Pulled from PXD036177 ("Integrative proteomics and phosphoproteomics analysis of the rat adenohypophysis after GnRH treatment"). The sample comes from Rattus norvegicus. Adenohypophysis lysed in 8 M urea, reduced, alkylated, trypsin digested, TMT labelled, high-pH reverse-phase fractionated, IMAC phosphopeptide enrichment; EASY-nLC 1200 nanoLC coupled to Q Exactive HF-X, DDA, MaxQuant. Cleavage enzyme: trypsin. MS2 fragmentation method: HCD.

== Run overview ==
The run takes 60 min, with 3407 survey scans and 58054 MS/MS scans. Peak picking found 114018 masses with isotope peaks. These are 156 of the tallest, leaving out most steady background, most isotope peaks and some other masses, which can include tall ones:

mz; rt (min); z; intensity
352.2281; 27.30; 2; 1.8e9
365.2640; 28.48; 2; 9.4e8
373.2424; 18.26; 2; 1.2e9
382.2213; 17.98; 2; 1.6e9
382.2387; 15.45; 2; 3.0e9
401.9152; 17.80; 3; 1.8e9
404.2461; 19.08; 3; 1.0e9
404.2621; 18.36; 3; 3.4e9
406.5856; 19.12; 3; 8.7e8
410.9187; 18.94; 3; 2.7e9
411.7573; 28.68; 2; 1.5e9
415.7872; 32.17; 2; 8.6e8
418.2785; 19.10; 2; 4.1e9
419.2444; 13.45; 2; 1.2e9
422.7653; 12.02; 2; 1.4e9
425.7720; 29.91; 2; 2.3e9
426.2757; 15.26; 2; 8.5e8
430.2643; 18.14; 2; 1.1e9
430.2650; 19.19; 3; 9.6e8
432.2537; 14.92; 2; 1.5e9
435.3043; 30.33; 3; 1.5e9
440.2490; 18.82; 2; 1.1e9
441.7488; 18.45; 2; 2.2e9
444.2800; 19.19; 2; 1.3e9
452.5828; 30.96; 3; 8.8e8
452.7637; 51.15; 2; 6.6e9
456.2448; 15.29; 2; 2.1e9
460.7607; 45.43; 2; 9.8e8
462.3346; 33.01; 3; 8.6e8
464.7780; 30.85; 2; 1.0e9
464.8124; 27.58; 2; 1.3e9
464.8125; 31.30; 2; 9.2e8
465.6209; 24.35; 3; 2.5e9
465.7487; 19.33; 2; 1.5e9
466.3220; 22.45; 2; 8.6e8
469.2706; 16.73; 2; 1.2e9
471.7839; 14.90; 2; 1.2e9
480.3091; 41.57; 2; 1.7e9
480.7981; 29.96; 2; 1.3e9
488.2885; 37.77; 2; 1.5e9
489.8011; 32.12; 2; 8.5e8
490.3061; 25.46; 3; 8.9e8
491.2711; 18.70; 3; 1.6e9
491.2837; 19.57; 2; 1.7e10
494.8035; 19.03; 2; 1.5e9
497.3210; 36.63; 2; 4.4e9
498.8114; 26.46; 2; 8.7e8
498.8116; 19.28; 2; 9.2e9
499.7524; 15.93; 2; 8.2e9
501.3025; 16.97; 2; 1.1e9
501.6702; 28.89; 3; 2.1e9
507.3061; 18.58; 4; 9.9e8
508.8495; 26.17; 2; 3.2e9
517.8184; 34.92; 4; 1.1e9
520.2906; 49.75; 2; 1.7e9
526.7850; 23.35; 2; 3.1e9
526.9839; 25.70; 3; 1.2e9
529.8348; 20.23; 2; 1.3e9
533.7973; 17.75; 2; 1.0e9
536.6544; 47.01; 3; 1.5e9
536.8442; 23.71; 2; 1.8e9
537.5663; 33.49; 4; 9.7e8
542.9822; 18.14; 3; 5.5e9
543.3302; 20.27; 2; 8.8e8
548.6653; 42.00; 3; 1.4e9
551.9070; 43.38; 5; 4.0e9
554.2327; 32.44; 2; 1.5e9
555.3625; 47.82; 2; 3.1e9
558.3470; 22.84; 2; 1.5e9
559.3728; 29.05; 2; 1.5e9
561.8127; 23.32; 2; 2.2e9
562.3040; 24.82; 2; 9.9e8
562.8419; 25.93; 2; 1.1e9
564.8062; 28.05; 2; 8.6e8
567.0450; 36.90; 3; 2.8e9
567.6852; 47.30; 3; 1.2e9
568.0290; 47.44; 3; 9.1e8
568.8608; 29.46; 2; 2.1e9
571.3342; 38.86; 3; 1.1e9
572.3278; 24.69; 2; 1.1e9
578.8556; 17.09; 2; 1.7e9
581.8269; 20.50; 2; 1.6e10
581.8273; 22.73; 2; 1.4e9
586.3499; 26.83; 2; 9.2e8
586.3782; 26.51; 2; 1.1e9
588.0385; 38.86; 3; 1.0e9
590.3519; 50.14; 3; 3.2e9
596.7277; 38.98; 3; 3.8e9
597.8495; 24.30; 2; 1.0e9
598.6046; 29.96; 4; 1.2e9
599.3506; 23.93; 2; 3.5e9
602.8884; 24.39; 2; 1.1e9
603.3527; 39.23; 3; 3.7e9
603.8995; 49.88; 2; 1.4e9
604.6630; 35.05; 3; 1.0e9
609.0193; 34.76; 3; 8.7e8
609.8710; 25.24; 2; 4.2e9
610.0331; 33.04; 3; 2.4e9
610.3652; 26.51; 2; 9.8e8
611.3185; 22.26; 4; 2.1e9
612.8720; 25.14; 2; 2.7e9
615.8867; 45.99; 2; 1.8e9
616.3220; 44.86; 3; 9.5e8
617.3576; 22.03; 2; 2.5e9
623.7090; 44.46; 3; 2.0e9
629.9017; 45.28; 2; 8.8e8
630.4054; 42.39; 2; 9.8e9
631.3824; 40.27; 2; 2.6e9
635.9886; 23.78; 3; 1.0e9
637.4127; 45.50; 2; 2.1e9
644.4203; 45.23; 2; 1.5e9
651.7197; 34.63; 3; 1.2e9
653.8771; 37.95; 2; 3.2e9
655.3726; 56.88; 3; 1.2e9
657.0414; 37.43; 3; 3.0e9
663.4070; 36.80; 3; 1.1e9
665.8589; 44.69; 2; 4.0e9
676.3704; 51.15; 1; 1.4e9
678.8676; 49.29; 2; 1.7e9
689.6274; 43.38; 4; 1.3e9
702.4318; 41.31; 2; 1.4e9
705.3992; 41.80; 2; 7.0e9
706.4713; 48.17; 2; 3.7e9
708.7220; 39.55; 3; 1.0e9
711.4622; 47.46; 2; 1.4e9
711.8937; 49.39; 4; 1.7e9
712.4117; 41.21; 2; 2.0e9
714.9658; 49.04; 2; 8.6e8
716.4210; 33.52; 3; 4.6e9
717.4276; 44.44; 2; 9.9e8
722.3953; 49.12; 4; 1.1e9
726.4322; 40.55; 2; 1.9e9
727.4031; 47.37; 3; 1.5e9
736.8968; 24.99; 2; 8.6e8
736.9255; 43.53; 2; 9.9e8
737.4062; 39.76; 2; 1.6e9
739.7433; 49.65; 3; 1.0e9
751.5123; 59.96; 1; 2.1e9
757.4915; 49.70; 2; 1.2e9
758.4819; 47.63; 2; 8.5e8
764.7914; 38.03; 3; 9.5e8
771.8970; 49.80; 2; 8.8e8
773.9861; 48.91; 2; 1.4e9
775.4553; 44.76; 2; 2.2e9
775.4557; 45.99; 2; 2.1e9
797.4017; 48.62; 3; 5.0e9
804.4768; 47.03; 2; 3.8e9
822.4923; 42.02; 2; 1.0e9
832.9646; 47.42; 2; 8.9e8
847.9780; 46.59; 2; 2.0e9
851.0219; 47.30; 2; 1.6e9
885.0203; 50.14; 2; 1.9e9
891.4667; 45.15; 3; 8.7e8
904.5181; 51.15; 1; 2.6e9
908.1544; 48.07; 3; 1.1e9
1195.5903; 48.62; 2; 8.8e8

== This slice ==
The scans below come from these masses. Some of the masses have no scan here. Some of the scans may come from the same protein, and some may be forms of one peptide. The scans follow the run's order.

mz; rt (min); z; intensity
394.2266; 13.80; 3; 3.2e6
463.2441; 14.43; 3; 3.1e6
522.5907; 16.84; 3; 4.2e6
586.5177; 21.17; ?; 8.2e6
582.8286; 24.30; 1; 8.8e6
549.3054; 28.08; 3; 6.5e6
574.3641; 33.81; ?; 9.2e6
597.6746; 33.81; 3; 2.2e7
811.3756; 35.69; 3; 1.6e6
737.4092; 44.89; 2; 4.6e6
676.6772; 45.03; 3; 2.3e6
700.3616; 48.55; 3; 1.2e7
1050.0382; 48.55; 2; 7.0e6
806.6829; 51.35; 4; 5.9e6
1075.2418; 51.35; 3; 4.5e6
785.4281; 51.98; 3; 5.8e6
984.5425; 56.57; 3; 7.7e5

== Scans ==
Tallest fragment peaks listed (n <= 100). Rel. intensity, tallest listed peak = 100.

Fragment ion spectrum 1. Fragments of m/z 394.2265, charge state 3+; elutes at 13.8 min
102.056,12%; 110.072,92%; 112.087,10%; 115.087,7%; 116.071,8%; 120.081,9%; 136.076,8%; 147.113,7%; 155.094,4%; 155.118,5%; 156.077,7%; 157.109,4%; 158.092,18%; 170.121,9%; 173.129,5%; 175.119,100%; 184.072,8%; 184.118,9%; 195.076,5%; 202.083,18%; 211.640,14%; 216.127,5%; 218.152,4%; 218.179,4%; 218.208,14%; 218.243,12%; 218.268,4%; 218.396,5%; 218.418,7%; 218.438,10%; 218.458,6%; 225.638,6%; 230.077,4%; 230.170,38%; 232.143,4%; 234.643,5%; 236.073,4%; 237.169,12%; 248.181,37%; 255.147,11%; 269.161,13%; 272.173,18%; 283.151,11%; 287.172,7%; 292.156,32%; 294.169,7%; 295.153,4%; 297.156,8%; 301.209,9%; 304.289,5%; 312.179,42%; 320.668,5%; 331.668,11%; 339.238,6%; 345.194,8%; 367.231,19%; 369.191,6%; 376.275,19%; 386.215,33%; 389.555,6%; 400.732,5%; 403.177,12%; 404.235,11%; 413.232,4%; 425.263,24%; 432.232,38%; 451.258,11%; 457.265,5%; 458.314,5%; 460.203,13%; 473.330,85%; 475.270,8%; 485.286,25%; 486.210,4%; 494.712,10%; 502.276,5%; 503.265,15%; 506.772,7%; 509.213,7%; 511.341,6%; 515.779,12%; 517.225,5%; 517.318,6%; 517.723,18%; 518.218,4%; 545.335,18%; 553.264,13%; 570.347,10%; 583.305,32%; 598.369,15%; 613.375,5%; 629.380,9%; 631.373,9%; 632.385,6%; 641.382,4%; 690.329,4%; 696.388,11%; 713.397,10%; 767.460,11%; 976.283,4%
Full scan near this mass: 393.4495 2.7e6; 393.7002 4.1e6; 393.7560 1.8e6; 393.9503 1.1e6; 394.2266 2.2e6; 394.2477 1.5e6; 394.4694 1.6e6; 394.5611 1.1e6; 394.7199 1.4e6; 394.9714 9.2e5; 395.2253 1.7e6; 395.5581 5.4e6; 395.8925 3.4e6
Annotated peaks: 175.119 y1+; 272.173 y2+; 386.215 y3+; 485.286 y4+; 598.369 y5+; 713.397 y6+; 367.231 b1+; 184.118 b1++; 234.643 b2++; 583.305 b3+; 292.156 b3++; 696.388 b4+; 157.109 y1-H2O+; 158.092 y1-NH3+; 255.147 y2-NH3+; 369.191 y3-NH3+; 225.638 b2-H2O++; 283.151 b3-H2O++; 339.238 a1+; 110.072 imm(H); 112.087 imm(R-NH3); 230.170 tag ion
Possible peptides:
  [+229.1629]-HTDLVNPR 99%
Source protein: Nidogen-2 (Nid2, B5DFC9)

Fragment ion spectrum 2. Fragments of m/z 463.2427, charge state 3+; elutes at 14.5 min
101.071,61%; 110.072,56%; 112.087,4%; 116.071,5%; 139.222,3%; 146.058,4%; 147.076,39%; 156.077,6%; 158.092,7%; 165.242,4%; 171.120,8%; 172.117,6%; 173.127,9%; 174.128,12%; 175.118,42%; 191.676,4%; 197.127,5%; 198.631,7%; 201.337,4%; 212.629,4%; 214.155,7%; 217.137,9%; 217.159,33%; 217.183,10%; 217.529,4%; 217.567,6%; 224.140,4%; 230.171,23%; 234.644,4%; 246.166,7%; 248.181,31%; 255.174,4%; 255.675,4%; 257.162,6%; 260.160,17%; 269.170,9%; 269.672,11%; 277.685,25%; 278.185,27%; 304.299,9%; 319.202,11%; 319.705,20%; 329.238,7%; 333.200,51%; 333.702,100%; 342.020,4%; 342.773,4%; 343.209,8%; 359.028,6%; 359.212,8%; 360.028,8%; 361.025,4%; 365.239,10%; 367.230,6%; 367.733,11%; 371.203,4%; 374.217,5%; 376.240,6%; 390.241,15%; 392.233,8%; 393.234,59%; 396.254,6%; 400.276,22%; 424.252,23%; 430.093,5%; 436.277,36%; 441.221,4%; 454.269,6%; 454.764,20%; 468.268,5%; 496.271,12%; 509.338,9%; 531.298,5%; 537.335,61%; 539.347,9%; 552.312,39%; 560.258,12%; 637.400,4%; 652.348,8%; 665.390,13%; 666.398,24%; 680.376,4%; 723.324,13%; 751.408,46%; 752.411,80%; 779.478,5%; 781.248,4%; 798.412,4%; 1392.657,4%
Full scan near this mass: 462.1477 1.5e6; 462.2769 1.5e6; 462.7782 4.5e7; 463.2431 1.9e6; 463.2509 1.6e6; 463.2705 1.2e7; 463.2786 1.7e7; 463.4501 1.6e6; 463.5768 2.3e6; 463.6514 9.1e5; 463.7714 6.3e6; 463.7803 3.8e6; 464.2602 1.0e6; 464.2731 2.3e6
Annotated peaks: 175.118 y1+; 343.209 y3+; 560.258 y5+; 723.324 y6+; 424.252 b2+; 212.629 b2++; 537.335 b3+; 269.170 b3++; 665.390 b4+; 333.200 b4++; 158.092 y1-NH3+; 396.254 a2+; 509.338 a3+; 637.400 a4+; 101.071 imm(Q); 110.072 imm(H); 112.087 imm(R-NH3); 230.171 tag ion
Possible peptides:
  [+229.1629]-GHLQYGC[+57.0215]PAR 98%
Source protein: Zinc finger CCHC domain-containing protein 7 (Zcchc7, B1WC15)

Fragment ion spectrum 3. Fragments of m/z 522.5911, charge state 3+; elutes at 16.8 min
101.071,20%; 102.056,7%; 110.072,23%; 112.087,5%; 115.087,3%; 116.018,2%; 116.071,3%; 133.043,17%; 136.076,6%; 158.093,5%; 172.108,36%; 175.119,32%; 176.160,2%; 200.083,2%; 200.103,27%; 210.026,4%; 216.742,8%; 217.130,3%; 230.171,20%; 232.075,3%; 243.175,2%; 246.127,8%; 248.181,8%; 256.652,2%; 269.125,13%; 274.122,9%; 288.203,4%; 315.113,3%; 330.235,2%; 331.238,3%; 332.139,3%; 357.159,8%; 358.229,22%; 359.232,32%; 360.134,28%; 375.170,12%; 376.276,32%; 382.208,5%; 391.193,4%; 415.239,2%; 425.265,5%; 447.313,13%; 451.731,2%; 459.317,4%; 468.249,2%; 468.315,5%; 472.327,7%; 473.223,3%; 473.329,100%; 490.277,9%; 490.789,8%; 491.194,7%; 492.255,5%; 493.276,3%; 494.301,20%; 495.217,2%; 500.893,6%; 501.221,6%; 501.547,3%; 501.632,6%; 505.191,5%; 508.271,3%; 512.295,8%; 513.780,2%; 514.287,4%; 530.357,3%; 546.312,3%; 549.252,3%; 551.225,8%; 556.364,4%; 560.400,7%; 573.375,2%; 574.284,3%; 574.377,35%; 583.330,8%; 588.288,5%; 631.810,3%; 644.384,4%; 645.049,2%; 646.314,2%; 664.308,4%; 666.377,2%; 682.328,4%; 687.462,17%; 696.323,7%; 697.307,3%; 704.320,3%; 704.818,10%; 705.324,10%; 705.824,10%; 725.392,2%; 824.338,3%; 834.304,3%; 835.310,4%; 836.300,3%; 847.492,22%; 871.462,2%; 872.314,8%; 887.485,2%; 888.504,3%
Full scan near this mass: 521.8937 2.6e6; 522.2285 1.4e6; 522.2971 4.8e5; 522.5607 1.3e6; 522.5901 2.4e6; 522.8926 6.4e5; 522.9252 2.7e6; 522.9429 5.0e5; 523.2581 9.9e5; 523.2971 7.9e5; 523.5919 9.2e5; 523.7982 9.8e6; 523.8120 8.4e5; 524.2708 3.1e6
Annotated peaks: 175.119 y1+; 391.193 y3+; 551.225 y4+; 664.308 y5+; 824.338 y6+; 243.175 b2++; 451.731 b5++; 508.271 b6++; 588.288 b7++; 631.810 b8++; 696.323 b9++; 158.093 y1-NH3+; 468.315 b2-NH3+; 725.392 b4-NH3+; 102.056 imm(E); 112.087 imm(R-NH3); 133.043 imm(C(cam)); 230.171 tag ion
Possible peptides:
  [+229.1629]-VRPC[+57.0215]C[+57.0215]LC[+57.0215]SER 90%
Source protein: Zinc finger CCHC domain-containing protein 7 (Zcchc7, B1WC15)

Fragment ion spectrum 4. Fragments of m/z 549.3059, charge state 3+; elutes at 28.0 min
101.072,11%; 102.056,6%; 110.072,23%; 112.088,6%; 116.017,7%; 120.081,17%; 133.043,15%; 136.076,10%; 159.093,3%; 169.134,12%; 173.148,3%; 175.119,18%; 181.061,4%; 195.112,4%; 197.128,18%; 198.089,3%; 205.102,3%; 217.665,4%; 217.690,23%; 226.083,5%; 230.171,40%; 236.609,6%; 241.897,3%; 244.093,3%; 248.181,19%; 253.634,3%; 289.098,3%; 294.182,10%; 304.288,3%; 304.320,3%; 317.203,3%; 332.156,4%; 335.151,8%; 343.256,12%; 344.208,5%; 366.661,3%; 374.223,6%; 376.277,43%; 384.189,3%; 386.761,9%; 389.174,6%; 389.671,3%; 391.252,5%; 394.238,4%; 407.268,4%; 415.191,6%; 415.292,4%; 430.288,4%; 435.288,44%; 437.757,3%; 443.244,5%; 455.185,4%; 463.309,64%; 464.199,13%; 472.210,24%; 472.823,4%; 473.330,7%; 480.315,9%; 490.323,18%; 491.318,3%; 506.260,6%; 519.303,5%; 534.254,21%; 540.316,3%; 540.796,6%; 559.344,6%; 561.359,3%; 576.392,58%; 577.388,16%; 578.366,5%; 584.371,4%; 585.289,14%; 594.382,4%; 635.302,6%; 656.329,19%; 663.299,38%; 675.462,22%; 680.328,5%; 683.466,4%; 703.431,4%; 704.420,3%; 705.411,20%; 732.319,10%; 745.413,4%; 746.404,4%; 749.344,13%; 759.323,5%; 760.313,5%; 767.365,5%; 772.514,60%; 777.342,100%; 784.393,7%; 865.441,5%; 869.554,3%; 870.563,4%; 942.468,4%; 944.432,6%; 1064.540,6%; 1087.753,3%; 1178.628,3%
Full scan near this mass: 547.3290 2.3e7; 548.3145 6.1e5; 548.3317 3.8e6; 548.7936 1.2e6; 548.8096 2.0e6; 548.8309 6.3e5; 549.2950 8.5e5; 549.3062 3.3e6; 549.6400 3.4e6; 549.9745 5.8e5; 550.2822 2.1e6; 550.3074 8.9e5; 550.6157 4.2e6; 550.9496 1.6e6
Annotated peaks: 376.277 y1+; 463.309 y2+; 576.392 y3+; 675.462 y4+; 772.514 y5+; 386.761 y5++; 435.288 y6++; 317.203 b1+; 374.223 b2+; 534.254 b3+; 663.299 b4+; 777.342 b5+; 760.313 b5-NH3+; 506.260 a3+; 635.302 a4+; 749.344 a5+; 169.134 PV-CO internal; 195.112 PP internal; 197.128 PV internal; 226.083 EN-H2O internal; 244.093 EN internal; 294.182 PPV internal; 407.268 PPVI internal; 102.056 imm(E); 133.043 imm(C(cam)); 230.171 tag ion
Possible peptides:
  [+229.1629]-SGC[+57.0215]ENPPVISK[+229.1629] 99%
Source protein: TOX high mobility group box family member 4 (Tox4, Q99PM1)

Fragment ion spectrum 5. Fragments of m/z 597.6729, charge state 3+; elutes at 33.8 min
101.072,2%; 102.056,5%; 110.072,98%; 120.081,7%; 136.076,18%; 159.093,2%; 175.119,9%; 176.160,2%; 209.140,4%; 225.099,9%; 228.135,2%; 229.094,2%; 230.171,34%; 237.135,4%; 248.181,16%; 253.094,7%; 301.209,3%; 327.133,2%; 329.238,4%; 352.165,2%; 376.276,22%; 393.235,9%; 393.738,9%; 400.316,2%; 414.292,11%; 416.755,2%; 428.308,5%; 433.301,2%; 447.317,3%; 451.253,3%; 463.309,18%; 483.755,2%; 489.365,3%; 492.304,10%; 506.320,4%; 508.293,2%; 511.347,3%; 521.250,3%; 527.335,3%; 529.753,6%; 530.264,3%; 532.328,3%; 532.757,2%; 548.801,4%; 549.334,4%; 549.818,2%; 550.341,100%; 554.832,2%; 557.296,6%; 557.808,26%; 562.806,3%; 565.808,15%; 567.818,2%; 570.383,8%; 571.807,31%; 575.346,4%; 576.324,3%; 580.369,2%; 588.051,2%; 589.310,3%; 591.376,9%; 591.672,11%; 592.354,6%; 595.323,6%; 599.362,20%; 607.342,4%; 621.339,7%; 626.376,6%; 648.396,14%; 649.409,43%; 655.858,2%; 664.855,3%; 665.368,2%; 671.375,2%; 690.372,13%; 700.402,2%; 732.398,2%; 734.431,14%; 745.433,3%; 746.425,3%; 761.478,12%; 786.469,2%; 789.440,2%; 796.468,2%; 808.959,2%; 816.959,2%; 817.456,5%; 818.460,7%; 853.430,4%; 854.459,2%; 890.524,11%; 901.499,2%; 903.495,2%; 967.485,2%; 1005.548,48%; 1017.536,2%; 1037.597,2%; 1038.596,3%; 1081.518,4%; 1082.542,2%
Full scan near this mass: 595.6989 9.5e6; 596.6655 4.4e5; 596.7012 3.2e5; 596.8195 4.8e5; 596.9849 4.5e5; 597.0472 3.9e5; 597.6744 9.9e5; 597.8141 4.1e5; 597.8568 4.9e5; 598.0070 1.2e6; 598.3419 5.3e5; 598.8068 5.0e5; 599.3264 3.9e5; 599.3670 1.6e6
Annotated peaks: 376.276 y1+; 463.309 y2+; 550.341 y3+; 649.409 y4+; 786.469 y5+; 393.738 y5++; 901.499 y6+; 451.253 y6++; 393.235 b1+; 492.304 b2+; 591.376 b3+; 648.396 b4+; 761.478 b5+; 890.524 b6+; 1005.548 b7+; 571.807 b8++; 621.339 b9++; 664.855 b10++; 532.328 y3-H2O+; 562.806 b8-H2O++; 655.858 b10-H2O++; 591.672 prec-H2O+++; 209.140 HV-CO internal; 225.099 DH-CO internal; 237.135 HV internal; 253.094 DH internal; 352.165 DHV internal; 102.056 imm(E); 110.072 imm(H); 136.076 imm(Y); 230.171 tag ion
Possible peptides:
  [+229.1629]-YVVGLEDHVSSK[+229.1629] 99%
Source protein: Nidogen-2 (Nid2, B5DFC9)

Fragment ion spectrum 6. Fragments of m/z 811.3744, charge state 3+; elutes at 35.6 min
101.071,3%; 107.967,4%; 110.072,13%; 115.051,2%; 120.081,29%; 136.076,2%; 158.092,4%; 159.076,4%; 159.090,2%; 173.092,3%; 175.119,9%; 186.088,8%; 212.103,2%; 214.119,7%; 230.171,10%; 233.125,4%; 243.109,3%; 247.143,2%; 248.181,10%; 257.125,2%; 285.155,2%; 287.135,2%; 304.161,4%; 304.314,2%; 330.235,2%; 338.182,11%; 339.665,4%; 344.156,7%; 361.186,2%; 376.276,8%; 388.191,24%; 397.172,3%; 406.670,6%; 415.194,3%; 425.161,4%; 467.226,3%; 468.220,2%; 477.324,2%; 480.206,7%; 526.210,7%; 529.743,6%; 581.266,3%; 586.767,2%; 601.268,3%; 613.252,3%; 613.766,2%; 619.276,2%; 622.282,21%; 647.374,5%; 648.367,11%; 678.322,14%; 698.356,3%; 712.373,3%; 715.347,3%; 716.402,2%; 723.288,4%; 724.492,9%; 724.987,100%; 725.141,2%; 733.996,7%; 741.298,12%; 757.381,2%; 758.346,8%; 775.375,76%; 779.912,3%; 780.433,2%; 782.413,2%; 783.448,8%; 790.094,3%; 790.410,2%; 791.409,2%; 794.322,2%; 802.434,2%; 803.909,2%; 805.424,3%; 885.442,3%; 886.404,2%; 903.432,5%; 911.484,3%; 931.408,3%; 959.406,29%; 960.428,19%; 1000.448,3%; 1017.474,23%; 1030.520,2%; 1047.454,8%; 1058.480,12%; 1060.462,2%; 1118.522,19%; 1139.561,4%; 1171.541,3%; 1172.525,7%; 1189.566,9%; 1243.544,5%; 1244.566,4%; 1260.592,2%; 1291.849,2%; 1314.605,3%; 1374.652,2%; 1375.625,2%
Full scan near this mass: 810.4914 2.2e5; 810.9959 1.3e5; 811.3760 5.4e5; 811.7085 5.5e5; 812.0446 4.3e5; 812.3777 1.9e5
Annotated peaks: 175.119 y1+; 304.161 y2+; 467.226 y3+; 581.266 y4+; 678.322 y5+; 339.665 y5++; 775.375 y6+; 388.191 y6++; 903.432 y7+; 1017.474 y9+; 1118.522 y10+; 1189.566 y11+; 1260.592 y12+; 1374.652 y13+; 425.161 b3+; 526.210 b4+; 741.298 b6+; 406.670 b7++; 959.406 b8+; 480.206 b8++; 1058.480 b9+; 529.743 b9++; 1172.525 b10+; 586.767 b10++; 1243.544 b11+; 622.282 b11++; 1314.605 b12+; 158.092 y1-NH3+; 287.135 y2-NH3+; 758.346 y6-NH3+; 886.404 y7-NH3+; 1000.448 y9-NH3+; 1171.541 y11-H2O+; 723.288 b6-H2O+; 794.322 b7-H2O+; 613.766 b11-NH3++; 397.172 a3+; 931.408 a8+; 115.051 GG internal; 159.076 TG internal; 173.092 AT internal; 186.088 NA internal; 212.103 PN internal; 214.119 VN internal; 243.109 GGQ internal; 247.143 FV internal; 257.125 NAA internal; 285.155 VNA internal; 344.156 TGGQ internal; 361.186 FVN internal; 101.071 imm(Q); 110.072 imm(H); 120.081 imm(F); 136.076 imm(Y)
Possible peptides:
  [+42.0106]-MNHTSQAFVNAATGGQPPNYER 99%
Source protein: Interferon-induced transmembrane protein 3 (ifitm3, P26376)

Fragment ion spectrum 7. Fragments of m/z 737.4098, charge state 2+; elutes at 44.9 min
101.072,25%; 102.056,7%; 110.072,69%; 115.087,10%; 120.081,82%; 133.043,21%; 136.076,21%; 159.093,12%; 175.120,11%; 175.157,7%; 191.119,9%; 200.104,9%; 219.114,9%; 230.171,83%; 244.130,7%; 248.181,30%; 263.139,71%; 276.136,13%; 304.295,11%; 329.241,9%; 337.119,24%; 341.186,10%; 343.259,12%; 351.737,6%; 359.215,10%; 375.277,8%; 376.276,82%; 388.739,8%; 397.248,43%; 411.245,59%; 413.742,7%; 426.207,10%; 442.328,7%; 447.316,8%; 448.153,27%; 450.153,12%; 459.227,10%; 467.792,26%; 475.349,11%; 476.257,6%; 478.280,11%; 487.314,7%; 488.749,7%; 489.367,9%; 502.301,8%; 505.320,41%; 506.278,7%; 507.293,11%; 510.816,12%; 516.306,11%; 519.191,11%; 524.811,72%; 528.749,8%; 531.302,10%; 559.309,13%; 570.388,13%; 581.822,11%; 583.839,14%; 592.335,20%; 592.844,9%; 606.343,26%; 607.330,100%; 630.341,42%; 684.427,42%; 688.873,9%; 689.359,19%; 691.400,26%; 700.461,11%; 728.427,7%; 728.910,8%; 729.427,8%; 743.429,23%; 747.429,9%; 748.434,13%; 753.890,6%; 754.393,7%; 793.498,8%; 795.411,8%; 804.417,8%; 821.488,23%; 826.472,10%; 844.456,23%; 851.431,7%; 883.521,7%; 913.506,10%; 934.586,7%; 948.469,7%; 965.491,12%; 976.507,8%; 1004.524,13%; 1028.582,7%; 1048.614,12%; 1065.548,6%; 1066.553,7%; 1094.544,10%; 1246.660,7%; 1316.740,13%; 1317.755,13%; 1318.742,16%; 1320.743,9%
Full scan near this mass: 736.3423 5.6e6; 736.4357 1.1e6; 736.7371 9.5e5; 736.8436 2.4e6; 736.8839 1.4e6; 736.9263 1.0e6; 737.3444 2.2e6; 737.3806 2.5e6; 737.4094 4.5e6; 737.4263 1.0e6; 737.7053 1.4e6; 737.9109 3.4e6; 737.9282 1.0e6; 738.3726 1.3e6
Annotated peaks: 263.139 y2+; 426.207 y3+; 329.241 b1+; 442.328 b2+; 570.388 b3+; 684.427 b4+; 821.488 b5+; 411.245 b5++; 934.586 b6+; 467.792 b6++; 1048.614 b7+; 524.811 b7++; 606.343 b8++; 516.306 b7-NH3++; 728.910 prec-NH3++; 101.072 imm(Q); 110.072 imm(H); 120.081 imm(F); 136.076 imm(Y); 230.171 tag ion
Possible peptides:
  [+229.1629]-VIQNHLNYPF 99%
Source protein: Nidogen-2 (Nid2, B5DFC9)

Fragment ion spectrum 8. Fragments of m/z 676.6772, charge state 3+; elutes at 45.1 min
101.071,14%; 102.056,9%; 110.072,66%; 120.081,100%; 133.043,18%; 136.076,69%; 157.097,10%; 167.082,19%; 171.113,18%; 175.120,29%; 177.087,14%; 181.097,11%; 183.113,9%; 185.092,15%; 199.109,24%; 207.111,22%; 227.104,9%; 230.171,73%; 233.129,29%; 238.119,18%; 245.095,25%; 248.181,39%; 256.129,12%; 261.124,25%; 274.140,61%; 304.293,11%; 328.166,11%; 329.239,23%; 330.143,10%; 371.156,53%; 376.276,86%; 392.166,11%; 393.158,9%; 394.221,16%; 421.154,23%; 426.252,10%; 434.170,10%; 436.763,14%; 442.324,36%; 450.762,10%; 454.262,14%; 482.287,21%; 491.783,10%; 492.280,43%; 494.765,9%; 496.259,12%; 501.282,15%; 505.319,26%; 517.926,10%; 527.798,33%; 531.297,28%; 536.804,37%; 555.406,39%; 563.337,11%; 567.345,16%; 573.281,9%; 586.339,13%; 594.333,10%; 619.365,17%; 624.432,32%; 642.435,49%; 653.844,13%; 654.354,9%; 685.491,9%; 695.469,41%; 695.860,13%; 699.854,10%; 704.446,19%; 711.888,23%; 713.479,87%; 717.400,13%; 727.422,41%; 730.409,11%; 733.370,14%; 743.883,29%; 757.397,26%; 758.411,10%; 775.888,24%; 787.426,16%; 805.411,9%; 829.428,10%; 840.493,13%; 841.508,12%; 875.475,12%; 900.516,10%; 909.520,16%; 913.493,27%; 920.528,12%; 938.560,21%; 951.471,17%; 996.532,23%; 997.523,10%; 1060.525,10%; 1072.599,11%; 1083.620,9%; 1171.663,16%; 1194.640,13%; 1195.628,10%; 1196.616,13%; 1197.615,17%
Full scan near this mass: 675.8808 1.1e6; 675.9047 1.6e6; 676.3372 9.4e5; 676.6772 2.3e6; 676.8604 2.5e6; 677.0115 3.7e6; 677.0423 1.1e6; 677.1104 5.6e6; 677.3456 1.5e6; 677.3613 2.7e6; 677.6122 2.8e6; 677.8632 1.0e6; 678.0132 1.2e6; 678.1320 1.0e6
Annotated peaks: 177.087 y2+; 274.140 y3+; 434.170 y4+; 454.262 b2+; 567.345 b3+; 730.409 b4+; 787.426 b5+; 394.221 b5++; 900.516 b6+; 450.762 b6++; 501.282 b7++; 1072.599 b8+; 536.804 b8++; 1171.663 b9+; 586.339 b9++; 256.129 y3-H2O+; 492.280 b7-H2O++; 527.798 b8-H2O++; 421.154 PYC[+57.0215] internal; 110.072 imm(H); 133.043 imm(C(cam)); 136.076 imm(Y); 230.171 tag ion
Possible peptides:
  [+229.1629]-SHLYGITAVYPYC[+57.0215]PTG 99%
Source protein: Nidogen-2 (Nid2, B5DFC9)

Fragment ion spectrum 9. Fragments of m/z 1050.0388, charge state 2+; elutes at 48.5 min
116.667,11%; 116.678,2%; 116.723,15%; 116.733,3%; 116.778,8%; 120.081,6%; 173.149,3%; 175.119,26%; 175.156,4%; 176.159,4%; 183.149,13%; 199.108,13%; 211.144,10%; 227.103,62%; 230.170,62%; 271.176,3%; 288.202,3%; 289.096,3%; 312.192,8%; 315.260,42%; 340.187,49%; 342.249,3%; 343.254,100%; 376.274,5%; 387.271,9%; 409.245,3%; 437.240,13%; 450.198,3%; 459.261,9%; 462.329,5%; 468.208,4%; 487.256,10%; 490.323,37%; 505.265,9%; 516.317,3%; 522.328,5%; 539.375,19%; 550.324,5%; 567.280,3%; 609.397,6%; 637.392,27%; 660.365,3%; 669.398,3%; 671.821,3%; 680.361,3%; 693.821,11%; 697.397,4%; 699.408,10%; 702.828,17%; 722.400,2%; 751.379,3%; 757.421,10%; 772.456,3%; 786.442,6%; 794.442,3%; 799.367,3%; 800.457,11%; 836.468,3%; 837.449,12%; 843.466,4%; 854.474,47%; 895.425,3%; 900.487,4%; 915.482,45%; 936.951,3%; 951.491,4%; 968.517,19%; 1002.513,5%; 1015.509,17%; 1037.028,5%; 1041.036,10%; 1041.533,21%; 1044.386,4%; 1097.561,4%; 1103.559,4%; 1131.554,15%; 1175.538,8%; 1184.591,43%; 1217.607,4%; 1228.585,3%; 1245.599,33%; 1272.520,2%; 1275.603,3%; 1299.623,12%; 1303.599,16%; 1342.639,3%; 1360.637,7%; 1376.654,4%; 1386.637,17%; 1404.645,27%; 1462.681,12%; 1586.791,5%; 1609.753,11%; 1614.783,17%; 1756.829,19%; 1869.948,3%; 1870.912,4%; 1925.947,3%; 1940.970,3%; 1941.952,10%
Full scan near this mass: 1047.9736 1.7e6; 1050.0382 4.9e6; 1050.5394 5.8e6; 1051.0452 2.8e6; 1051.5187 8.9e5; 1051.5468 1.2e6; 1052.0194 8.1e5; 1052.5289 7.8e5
Annotated peaks: 175.119 y1+; 288.202 y2+; 387.271 y3+; 516.317 y4+; 660.365 y6+; 757.421 y7+; 854.474 y8+; 968.517 y9+; 1097.561 y10+; 1184.591 y11+; 1299.623 y12+; 1462.681 y13+; 1609.753 y14+; 1756.829 y15+; 343.254 b1+; 490.323 b2+; 637.392 b3+; 800.457 b4+; 915.482 b5+; 1002.513 b6+; 1131.554 b7+; 1245.599 b8+; 271.176 y2-NH3+; 836.468 y8-H2O+; 837.449 y8-NH3+; 951.491 y9-NH3+; 315.260 a1+; 462.329 a2+; 609.397 a3+; 772.456 a4+; 1103.559 a7+; 1217.607 a8+; 1041.036 prec-H2O++; 468.208 PPGSE internal; 567.280 PPGSEV internal; 120.081 imm(F); 230.170 tag ion; 1041.533 prec-H2O++ isotope
Possible peptides:
  [+229.1629]-IFFYDSENPPGSEVLR 99%
Source protein: Serum paraoxonase/arylesterase 1 (Pon1, P55159)

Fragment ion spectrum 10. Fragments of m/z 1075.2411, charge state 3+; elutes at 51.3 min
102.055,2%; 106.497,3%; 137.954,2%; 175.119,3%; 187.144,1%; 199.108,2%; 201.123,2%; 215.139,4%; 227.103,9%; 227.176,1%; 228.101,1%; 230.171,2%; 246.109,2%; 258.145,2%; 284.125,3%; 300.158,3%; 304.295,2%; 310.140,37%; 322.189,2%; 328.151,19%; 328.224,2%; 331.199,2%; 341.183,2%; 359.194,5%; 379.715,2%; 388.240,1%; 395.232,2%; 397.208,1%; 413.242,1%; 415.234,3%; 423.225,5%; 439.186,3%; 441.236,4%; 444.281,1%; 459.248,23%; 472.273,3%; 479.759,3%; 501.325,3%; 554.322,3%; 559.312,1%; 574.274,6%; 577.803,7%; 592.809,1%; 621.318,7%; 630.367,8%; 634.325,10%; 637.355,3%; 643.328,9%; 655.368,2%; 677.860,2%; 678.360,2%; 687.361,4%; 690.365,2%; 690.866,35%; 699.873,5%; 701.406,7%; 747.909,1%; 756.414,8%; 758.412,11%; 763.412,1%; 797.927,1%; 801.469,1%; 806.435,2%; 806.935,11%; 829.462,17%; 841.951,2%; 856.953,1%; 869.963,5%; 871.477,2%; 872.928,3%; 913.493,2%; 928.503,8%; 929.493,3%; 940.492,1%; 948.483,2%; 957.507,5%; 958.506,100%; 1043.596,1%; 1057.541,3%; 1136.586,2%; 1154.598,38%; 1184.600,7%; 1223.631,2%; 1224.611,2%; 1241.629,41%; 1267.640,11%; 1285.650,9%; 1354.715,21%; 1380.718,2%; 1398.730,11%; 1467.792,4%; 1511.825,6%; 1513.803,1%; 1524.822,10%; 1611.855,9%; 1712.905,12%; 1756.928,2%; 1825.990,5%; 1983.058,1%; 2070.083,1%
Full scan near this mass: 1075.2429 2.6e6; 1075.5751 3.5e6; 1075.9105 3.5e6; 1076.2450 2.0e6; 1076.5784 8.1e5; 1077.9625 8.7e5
Annotated peaks: 175.119 y1+; 322.189 y2+; 459.248 y3+; 574.274 y4+; 687.361 y5+; 871.477 y7+; 928.503 y8+; 1057.541 y9+; 1154.598 y10+; 577.803 y10++; 1241.629 y11+; 621.318 y11++; 1354.715 y12+; 677.860 y12++; 1467.792 y13+; 1524.822 y14+; 1611.855 y15+; 806.435 y15++; 1712.905 y16+; 856.953 y16++; 1825.990 y17+; 913.493 y17++; 388.240 b2+; 501.325 b3+; 630.367 b4+; 701.406 b5+; 829.462 b7+; 958.506 b8+; 1184.600 b10+; 1285.650 b11+; 1398.730 b12+; 1511.825 b13+; 1756.928 b16+; 441.236 y3-H2O+; 1136.586 y10-H2O+; 1223.631 y11-H2O+; 1224.611 y11-NH3+; 940.492 b8-H2O+; 1267.640 b11-H2O+; 1380.718 b12-H2O+; 801.469 a7+; 187.144 TI-CO internal; 199.108 EP-CO internal; 201.123 SL internal; 215.139 TI internal; 227.103 EP internal; 227.176 II internal; 228.101 TSG-H2O internal; 246.109 TSG internal; 258.145 SGL internal; 284.125 PEG internal; 300.158 EGL internal; 310.140 PET-H2O internal; 328.151 PET internal; 328.224 TII internal; 359.194 ITSG internal; 397.208 PEGL internal; 413.242 LAID internal; 554.322 PETII internal; 655.368 PETIIT internal; 102.055 imm(E); 230.171 tag ion; 678.360 y12++ isotope
Possible peptides:
  [+229.1629]-ASLEAGAEPETIITSGLISPEGLAIDHFR 99%
Source protein: Nidogen-2 (Nid2, B5DFC9)

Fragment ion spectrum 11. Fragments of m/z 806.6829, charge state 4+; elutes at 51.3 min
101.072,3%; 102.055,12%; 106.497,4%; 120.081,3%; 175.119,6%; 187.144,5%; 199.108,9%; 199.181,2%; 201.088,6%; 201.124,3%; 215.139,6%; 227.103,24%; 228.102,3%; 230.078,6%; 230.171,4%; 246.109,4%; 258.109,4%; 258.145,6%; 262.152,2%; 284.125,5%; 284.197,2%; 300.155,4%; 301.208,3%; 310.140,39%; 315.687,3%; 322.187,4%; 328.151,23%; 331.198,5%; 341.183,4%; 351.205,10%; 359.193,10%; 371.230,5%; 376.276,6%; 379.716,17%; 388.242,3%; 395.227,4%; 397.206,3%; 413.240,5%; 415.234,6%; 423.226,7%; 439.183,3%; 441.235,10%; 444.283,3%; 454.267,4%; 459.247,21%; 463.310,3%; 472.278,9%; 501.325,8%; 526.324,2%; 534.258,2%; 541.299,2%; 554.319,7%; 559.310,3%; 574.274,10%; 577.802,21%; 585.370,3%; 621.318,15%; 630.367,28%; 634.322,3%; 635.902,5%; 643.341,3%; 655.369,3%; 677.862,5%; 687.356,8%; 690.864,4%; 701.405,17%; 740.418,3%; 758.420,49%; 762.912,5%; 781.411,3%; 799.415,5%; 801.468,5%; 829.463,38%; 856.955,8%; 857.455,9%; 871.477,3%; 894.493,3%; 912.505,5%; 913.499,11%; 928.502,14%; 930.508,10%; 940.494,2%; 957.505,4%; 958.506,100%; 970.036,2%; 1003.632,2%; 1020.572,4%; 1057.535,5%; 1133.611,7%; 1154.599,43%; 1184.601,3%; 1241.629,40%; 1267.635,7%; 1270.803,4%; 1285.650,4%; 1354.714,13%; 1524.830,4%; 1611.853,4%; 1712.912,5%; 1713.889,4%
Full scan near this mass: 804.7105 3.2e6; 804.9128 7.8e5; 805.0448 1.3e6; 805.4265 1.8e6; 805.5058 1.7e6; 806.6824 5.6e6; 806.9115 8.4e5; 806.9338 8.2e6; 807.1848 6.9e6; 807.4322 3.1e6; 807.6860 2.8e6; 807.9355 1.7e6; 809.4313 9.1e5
Same neutral mass as scan 10, at another charge and at about the same time. Recurring here: scan 10's y11++, y12+, y12++, y14+, y15+, y16+, y16++ and y17++.
Annotated peaks: 175.119 y1+; 322.187 y2+; 459.247 y3+; 574.274 y4+; 687.356 y5+; 871.477 y7+; 928.502 y8+; 1057.535 y9+; 1154.599 y10+; 577.802 y10++; 1241.629 y11+; 621.318 y11++; 1354.714 y12+; 677.862 y12++; 1524.830 y14+; 762.912 y14++; 1611.853 y15+; 1712.912 y16+; 856.955 y16++; 913.499 y17++; 970.036 y18++; 1133.611 y21++; 301.208 b1+; 388.242 b2+; 501.325 b3+; 630.367 b4+; 701.405 b5+; 758.420 b6+; 829.463 b7+; 958.506 b8+; 1184.601 b10+; 1285.650 b11+; 441.235 y3-H2O+; 740.418 b6-H2O+; 940.494 b8-H2O+; 1267.635 b11-H2O+; 801.468 a7+; 930.508 a8+; 187.144 TI-CO internal; 199.108 EP-CO internal; 201.088 EA internal; 201.124 SL internal; 215.139 TI internal; 227.103 EP internal; 246.109 TSG internal; 258.109 EAG internal; 258.145 SGL internal; 284.125 PEG internal; 284.197 GLI internal; 300.155 EGL internal; 310.140 PET-H2O internal; 328.151 PET internal; 359.193 ITSG internal; 371.230 SGLI internal; 397.206 PEGL internal; 413.240 LAID internal; 554.319 PETII internal; 655.369 PETIIT internal; 102.055 imm(E); 120.081 imm(F); 230.171 tag ion; 857.455 y16++ isotope
Possible peptides:
  [+229.1629]-ASLEAGAEPETIITSGLISPEGLAIDHFR 99%
Source protein: Nidogen-2 (Nid2, B5DFC9)

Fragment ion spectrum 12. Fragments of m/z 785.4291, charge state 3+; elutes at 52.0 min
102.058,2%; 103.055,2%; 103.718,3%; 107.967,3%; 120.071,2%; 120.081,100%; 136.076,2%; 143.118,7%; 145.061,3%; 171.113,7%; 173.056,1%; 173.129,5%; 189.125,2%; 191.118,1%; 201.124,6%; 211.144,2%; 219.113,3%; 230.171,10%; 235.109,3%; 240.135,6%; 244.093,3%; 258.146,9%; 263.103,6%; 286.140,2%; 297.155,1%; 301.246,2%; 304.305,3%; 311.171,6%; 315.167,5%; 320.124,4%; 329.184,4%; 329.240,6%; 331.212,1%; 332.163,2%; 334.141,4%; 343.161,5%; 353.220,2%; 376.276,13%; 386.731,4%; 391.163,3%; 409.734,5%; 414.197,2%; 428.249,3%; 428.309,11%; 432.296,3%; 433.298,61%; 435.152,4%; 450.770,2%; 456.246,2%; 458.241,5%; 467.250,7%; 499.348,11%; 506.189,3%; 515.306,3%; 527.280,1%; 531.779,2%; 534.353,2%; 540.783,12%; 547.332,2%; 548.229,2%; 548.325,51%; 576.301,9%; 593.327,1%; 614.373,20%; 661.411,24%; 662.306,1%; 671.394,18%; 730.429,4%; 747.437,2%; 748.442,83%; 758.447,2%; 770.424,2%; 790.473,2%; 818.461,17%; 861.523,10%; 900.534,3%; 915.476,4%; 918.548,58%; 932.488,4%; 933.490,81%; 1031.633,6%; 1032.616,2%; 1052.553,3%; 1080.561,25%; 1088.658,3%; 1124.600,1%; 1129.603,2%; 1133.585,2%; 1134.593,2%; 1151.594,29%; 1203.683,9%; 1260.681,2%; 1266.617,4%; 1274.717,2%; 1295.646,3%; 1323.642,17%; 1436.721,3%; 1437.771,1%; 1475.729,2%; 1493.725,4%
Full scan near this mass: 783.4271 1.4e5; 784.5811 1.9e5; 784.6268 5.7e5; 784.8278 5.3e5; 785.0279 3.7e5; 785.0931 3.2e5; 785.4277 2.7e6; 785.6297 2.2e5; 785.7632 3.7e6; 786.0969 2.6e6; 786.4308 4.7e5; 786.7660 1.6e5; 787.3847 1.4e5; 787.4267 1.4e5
Annotated peaks: 376.276 y1+; 433.298 y2+; 548.325 y3+; 661.411 y4+; 331.212 y4++; 748.442 y5+; 861.523 y6+; 918.548 y7+; 1031.633 y8+; 1088.658 y9+; 1203.683 y10+; 1274.717 y11+; 329.240 b1+; 428.309 b2+; 499.348 b3+; 614.373 b4+; 671.394 b5+; 818.461 b6+; 933.490 b7+; 1080.561 b8+; 1151.594 b9+; 1266.617 b10+; 1323.642 b11+; 1436.721 b12+; 730.429 y5-H2O+; 900.534 y7-H2O+; 450.770 y7-H2O++; 915.476 b7-H2O+; 1133.585 b9-H2O+; 1475.729 b13-H2O+; 301.246 a1+; 790.473 a6+; 1295.646 a11+; 143.118 VA-CO internal; 145.061 DG-CO internal; 171.113 VA internal; 173.056 DG internal; 173.129 IS-CO internal; 191.118 FA-CO internal; 201.124 IS internal; 219.113 FA internal; 235.109 FD-CO internal; 240.135 GIS-H2O internal; 244.093 ADG internal; 258.146 GIS internal; 263.103 FD internal; 286.140 VAD internal; 320.124 DGF internal; 334.141 DFA internal; 343.161 VADG internal; 391.163 ADGF internal; 435.152 DGFD internal; 120.081 imm(F); 230.171 tag ion; 1134.593 b9-H2O+ isotope
Possible peptides:
  [+229.1629]-VVADGFDFAN[+0.9840]GIGISLDGK[+229.1629] 99%
Source protein: Serum paraoxonase/arylesterase 1 (Pon1, P55159)

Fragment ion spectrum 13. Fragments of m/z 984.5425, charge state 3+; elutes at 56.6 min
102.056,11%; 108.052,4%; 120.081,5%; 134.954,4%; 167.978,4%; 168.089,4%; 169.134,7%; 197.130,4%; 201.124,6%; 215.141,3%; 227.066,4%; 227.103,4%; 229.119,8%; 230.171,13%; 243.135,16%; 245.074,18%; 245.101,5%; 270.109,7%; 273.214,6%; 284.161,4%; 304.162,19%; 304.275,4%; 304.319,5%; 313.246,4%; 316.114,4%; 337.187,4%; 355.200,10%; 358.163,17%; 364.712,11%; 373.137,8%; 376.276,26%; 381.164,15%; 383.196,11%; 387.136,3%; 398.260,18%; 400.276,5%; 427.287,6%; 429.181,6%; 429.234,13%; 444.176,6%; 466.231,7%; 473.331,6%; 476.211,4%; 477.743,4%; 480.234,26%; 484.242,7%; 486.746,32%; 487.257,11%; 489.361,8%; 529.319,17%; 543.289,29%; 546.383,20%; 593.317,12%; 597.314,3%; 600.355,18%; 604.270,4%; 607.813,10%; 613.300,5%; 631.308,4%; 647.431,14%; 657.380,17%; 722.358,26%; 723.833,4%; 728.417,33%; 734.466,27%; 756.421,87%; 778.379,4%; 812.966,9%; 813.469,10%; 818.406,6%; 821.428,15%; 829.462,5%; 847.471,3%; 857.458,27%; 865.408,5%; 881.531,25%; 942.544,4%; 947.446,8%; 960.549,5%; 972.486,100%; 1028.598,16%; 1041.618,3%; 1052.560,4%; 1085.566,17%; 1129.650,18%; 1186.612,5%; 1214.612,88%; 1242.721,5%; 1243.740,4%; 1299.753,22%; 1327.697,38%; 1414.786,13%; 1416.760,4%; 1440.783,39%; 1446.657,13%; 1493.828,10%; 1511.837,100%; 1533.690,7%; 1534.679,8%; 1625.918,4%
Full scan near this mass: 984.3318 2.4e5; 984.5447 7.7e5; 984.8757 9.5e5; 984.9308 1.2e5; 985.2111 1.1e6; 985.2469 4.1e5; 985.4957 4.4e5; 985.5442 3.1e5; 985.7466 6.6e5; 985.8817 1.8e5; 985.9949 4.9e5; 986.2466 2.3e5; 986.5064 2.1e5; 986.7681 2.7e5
Annotated peaks: 376.276 y1+; 489.361 y2+; 546.383 y3+; 647.431 y4+; 734.466 y5+; 881.531 y6+; 1028.598 y7+; 1129.650 y8+; 1242.721 y9+; 1299.753 y10+; 1414.786 y11+; 1511.837 y12+; 756.421 y12++; 812.966 y13++; 400.276 b2+; 529.319 b3+; 600.355 b4+; 657.380 b5+; 728.417 b6+; 857.458 b7+; 972.486 b8+; 1085.566 b9+; 1214.612 b10+; 1327.697 b11+; 1440.783 b12+; 1493.828 y12-H2O+; 829.462 a7+; 1186.612 a10+; 197.130 LT-H2O internal; 201.124 DL-CO internal; 215.141 LT internal; 229.119 DL internal; 243.135 IE internal; 270.109 PN[+0.9840]G internal; 316.114 AED internal; 358.163 EDL internal; 373.137 GAED internal; 383.196 LPN[+0.9840]G internal; 484.242 PN[+0.9840]GLT internal; 631.308 PN[+0.9840]GLTF internal; 102.056 imm(E); 120.081 imm(F); 230.171 tag ion; 813.469 y13++ isotope
Possible peptides:
  [+229.1629]-GIEAGAEDLEILPN[+0.9840]GLTFFSTGLK[+229.1629] 90%
Source protein: Serum paraoxonase/arylesterase 1 (Pon1, P55159)

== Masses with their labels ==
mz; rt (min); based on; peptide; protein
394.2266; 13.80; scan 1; [+229.1629]-HTDLVNPR; Nid2
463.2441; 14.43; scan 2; [+229.1629]-GHLQYGC[+57.0215]PAR; Zcchc7
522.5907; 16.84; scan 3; [+229.1629]-VRPC[+57.0215]C[+57.0215]LC[+57.0215]SER; Zcchc7
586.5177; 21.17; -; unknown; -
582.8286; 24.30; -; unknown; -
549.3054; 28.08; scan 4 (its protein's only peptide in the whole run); [+229.1629]-SGC[+57.0215]ENPPVISK[+229.1629]; Tox4 (rests on one peptide)
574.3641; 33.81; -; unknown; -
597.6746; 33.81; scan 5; [+229.1629]-YVVGLEDHVSSK[+229.1629]; Nid2
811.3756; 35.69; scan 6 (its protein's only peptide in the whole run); [+42.0106]-MNHTSQAFVNAATGGQPPNYER; ifitm3 (rests on one peptide)
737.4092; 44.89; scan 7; [+229.1629]-VIQNHLNYPF; Nid2
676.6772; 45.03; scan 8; [+229.1629]-SHLYGITAVYPYC[+57.0215]PTG; Nid2
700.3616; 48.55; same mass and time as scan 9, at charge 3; [+229.1629]-IFFYDSENPPGSEVLR; Pon1
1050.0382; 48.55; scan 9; [+229.1629]-IFFYDSENPPGSEVLR; Pon1
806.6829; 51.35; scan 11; [+229.1629]-ASLEAGAEPETIITSGLISPEGLAIDHFR; Nid2
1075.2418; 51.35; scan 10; [+229.1629]-ASLEAGAEPETIITSGLISPEGLAIDHFR; Nid2
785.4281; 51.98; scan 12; [+229.1629]-VVADGFDFAN[+0.9840]GIGISLDGK[+229.1629]; Pon1
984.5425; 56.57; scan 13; [+229.1629]-GIEAGAEDLEILPN[+0.9840]GLTFFSTGLK[+229.1629]; Pon1

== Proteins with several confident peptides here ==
- Scans 1, 5, 7, 8, 10 and 11: 5 peptides of Nidogen-2 (Nid2, B5DFC9). These scans cover residues 479-490, 1190-1218, 1246-1253, 1331-1340 and 1379-1394 of its 1396 residues.
- Scans 2 and 3: 2 peptides of Zinc finger CCHC domain-containing protein 7 (Zcchc7, B1WC15). These scans cover residues 259-278 of its 542 residues.
- Scans 9, 12 and 13: 3 peptides of Serum paraoxonase/arylesterase 1 (Pon1, P55159). These scans cover residues 47-70, 215-233 and 291-306 of its 355 residues.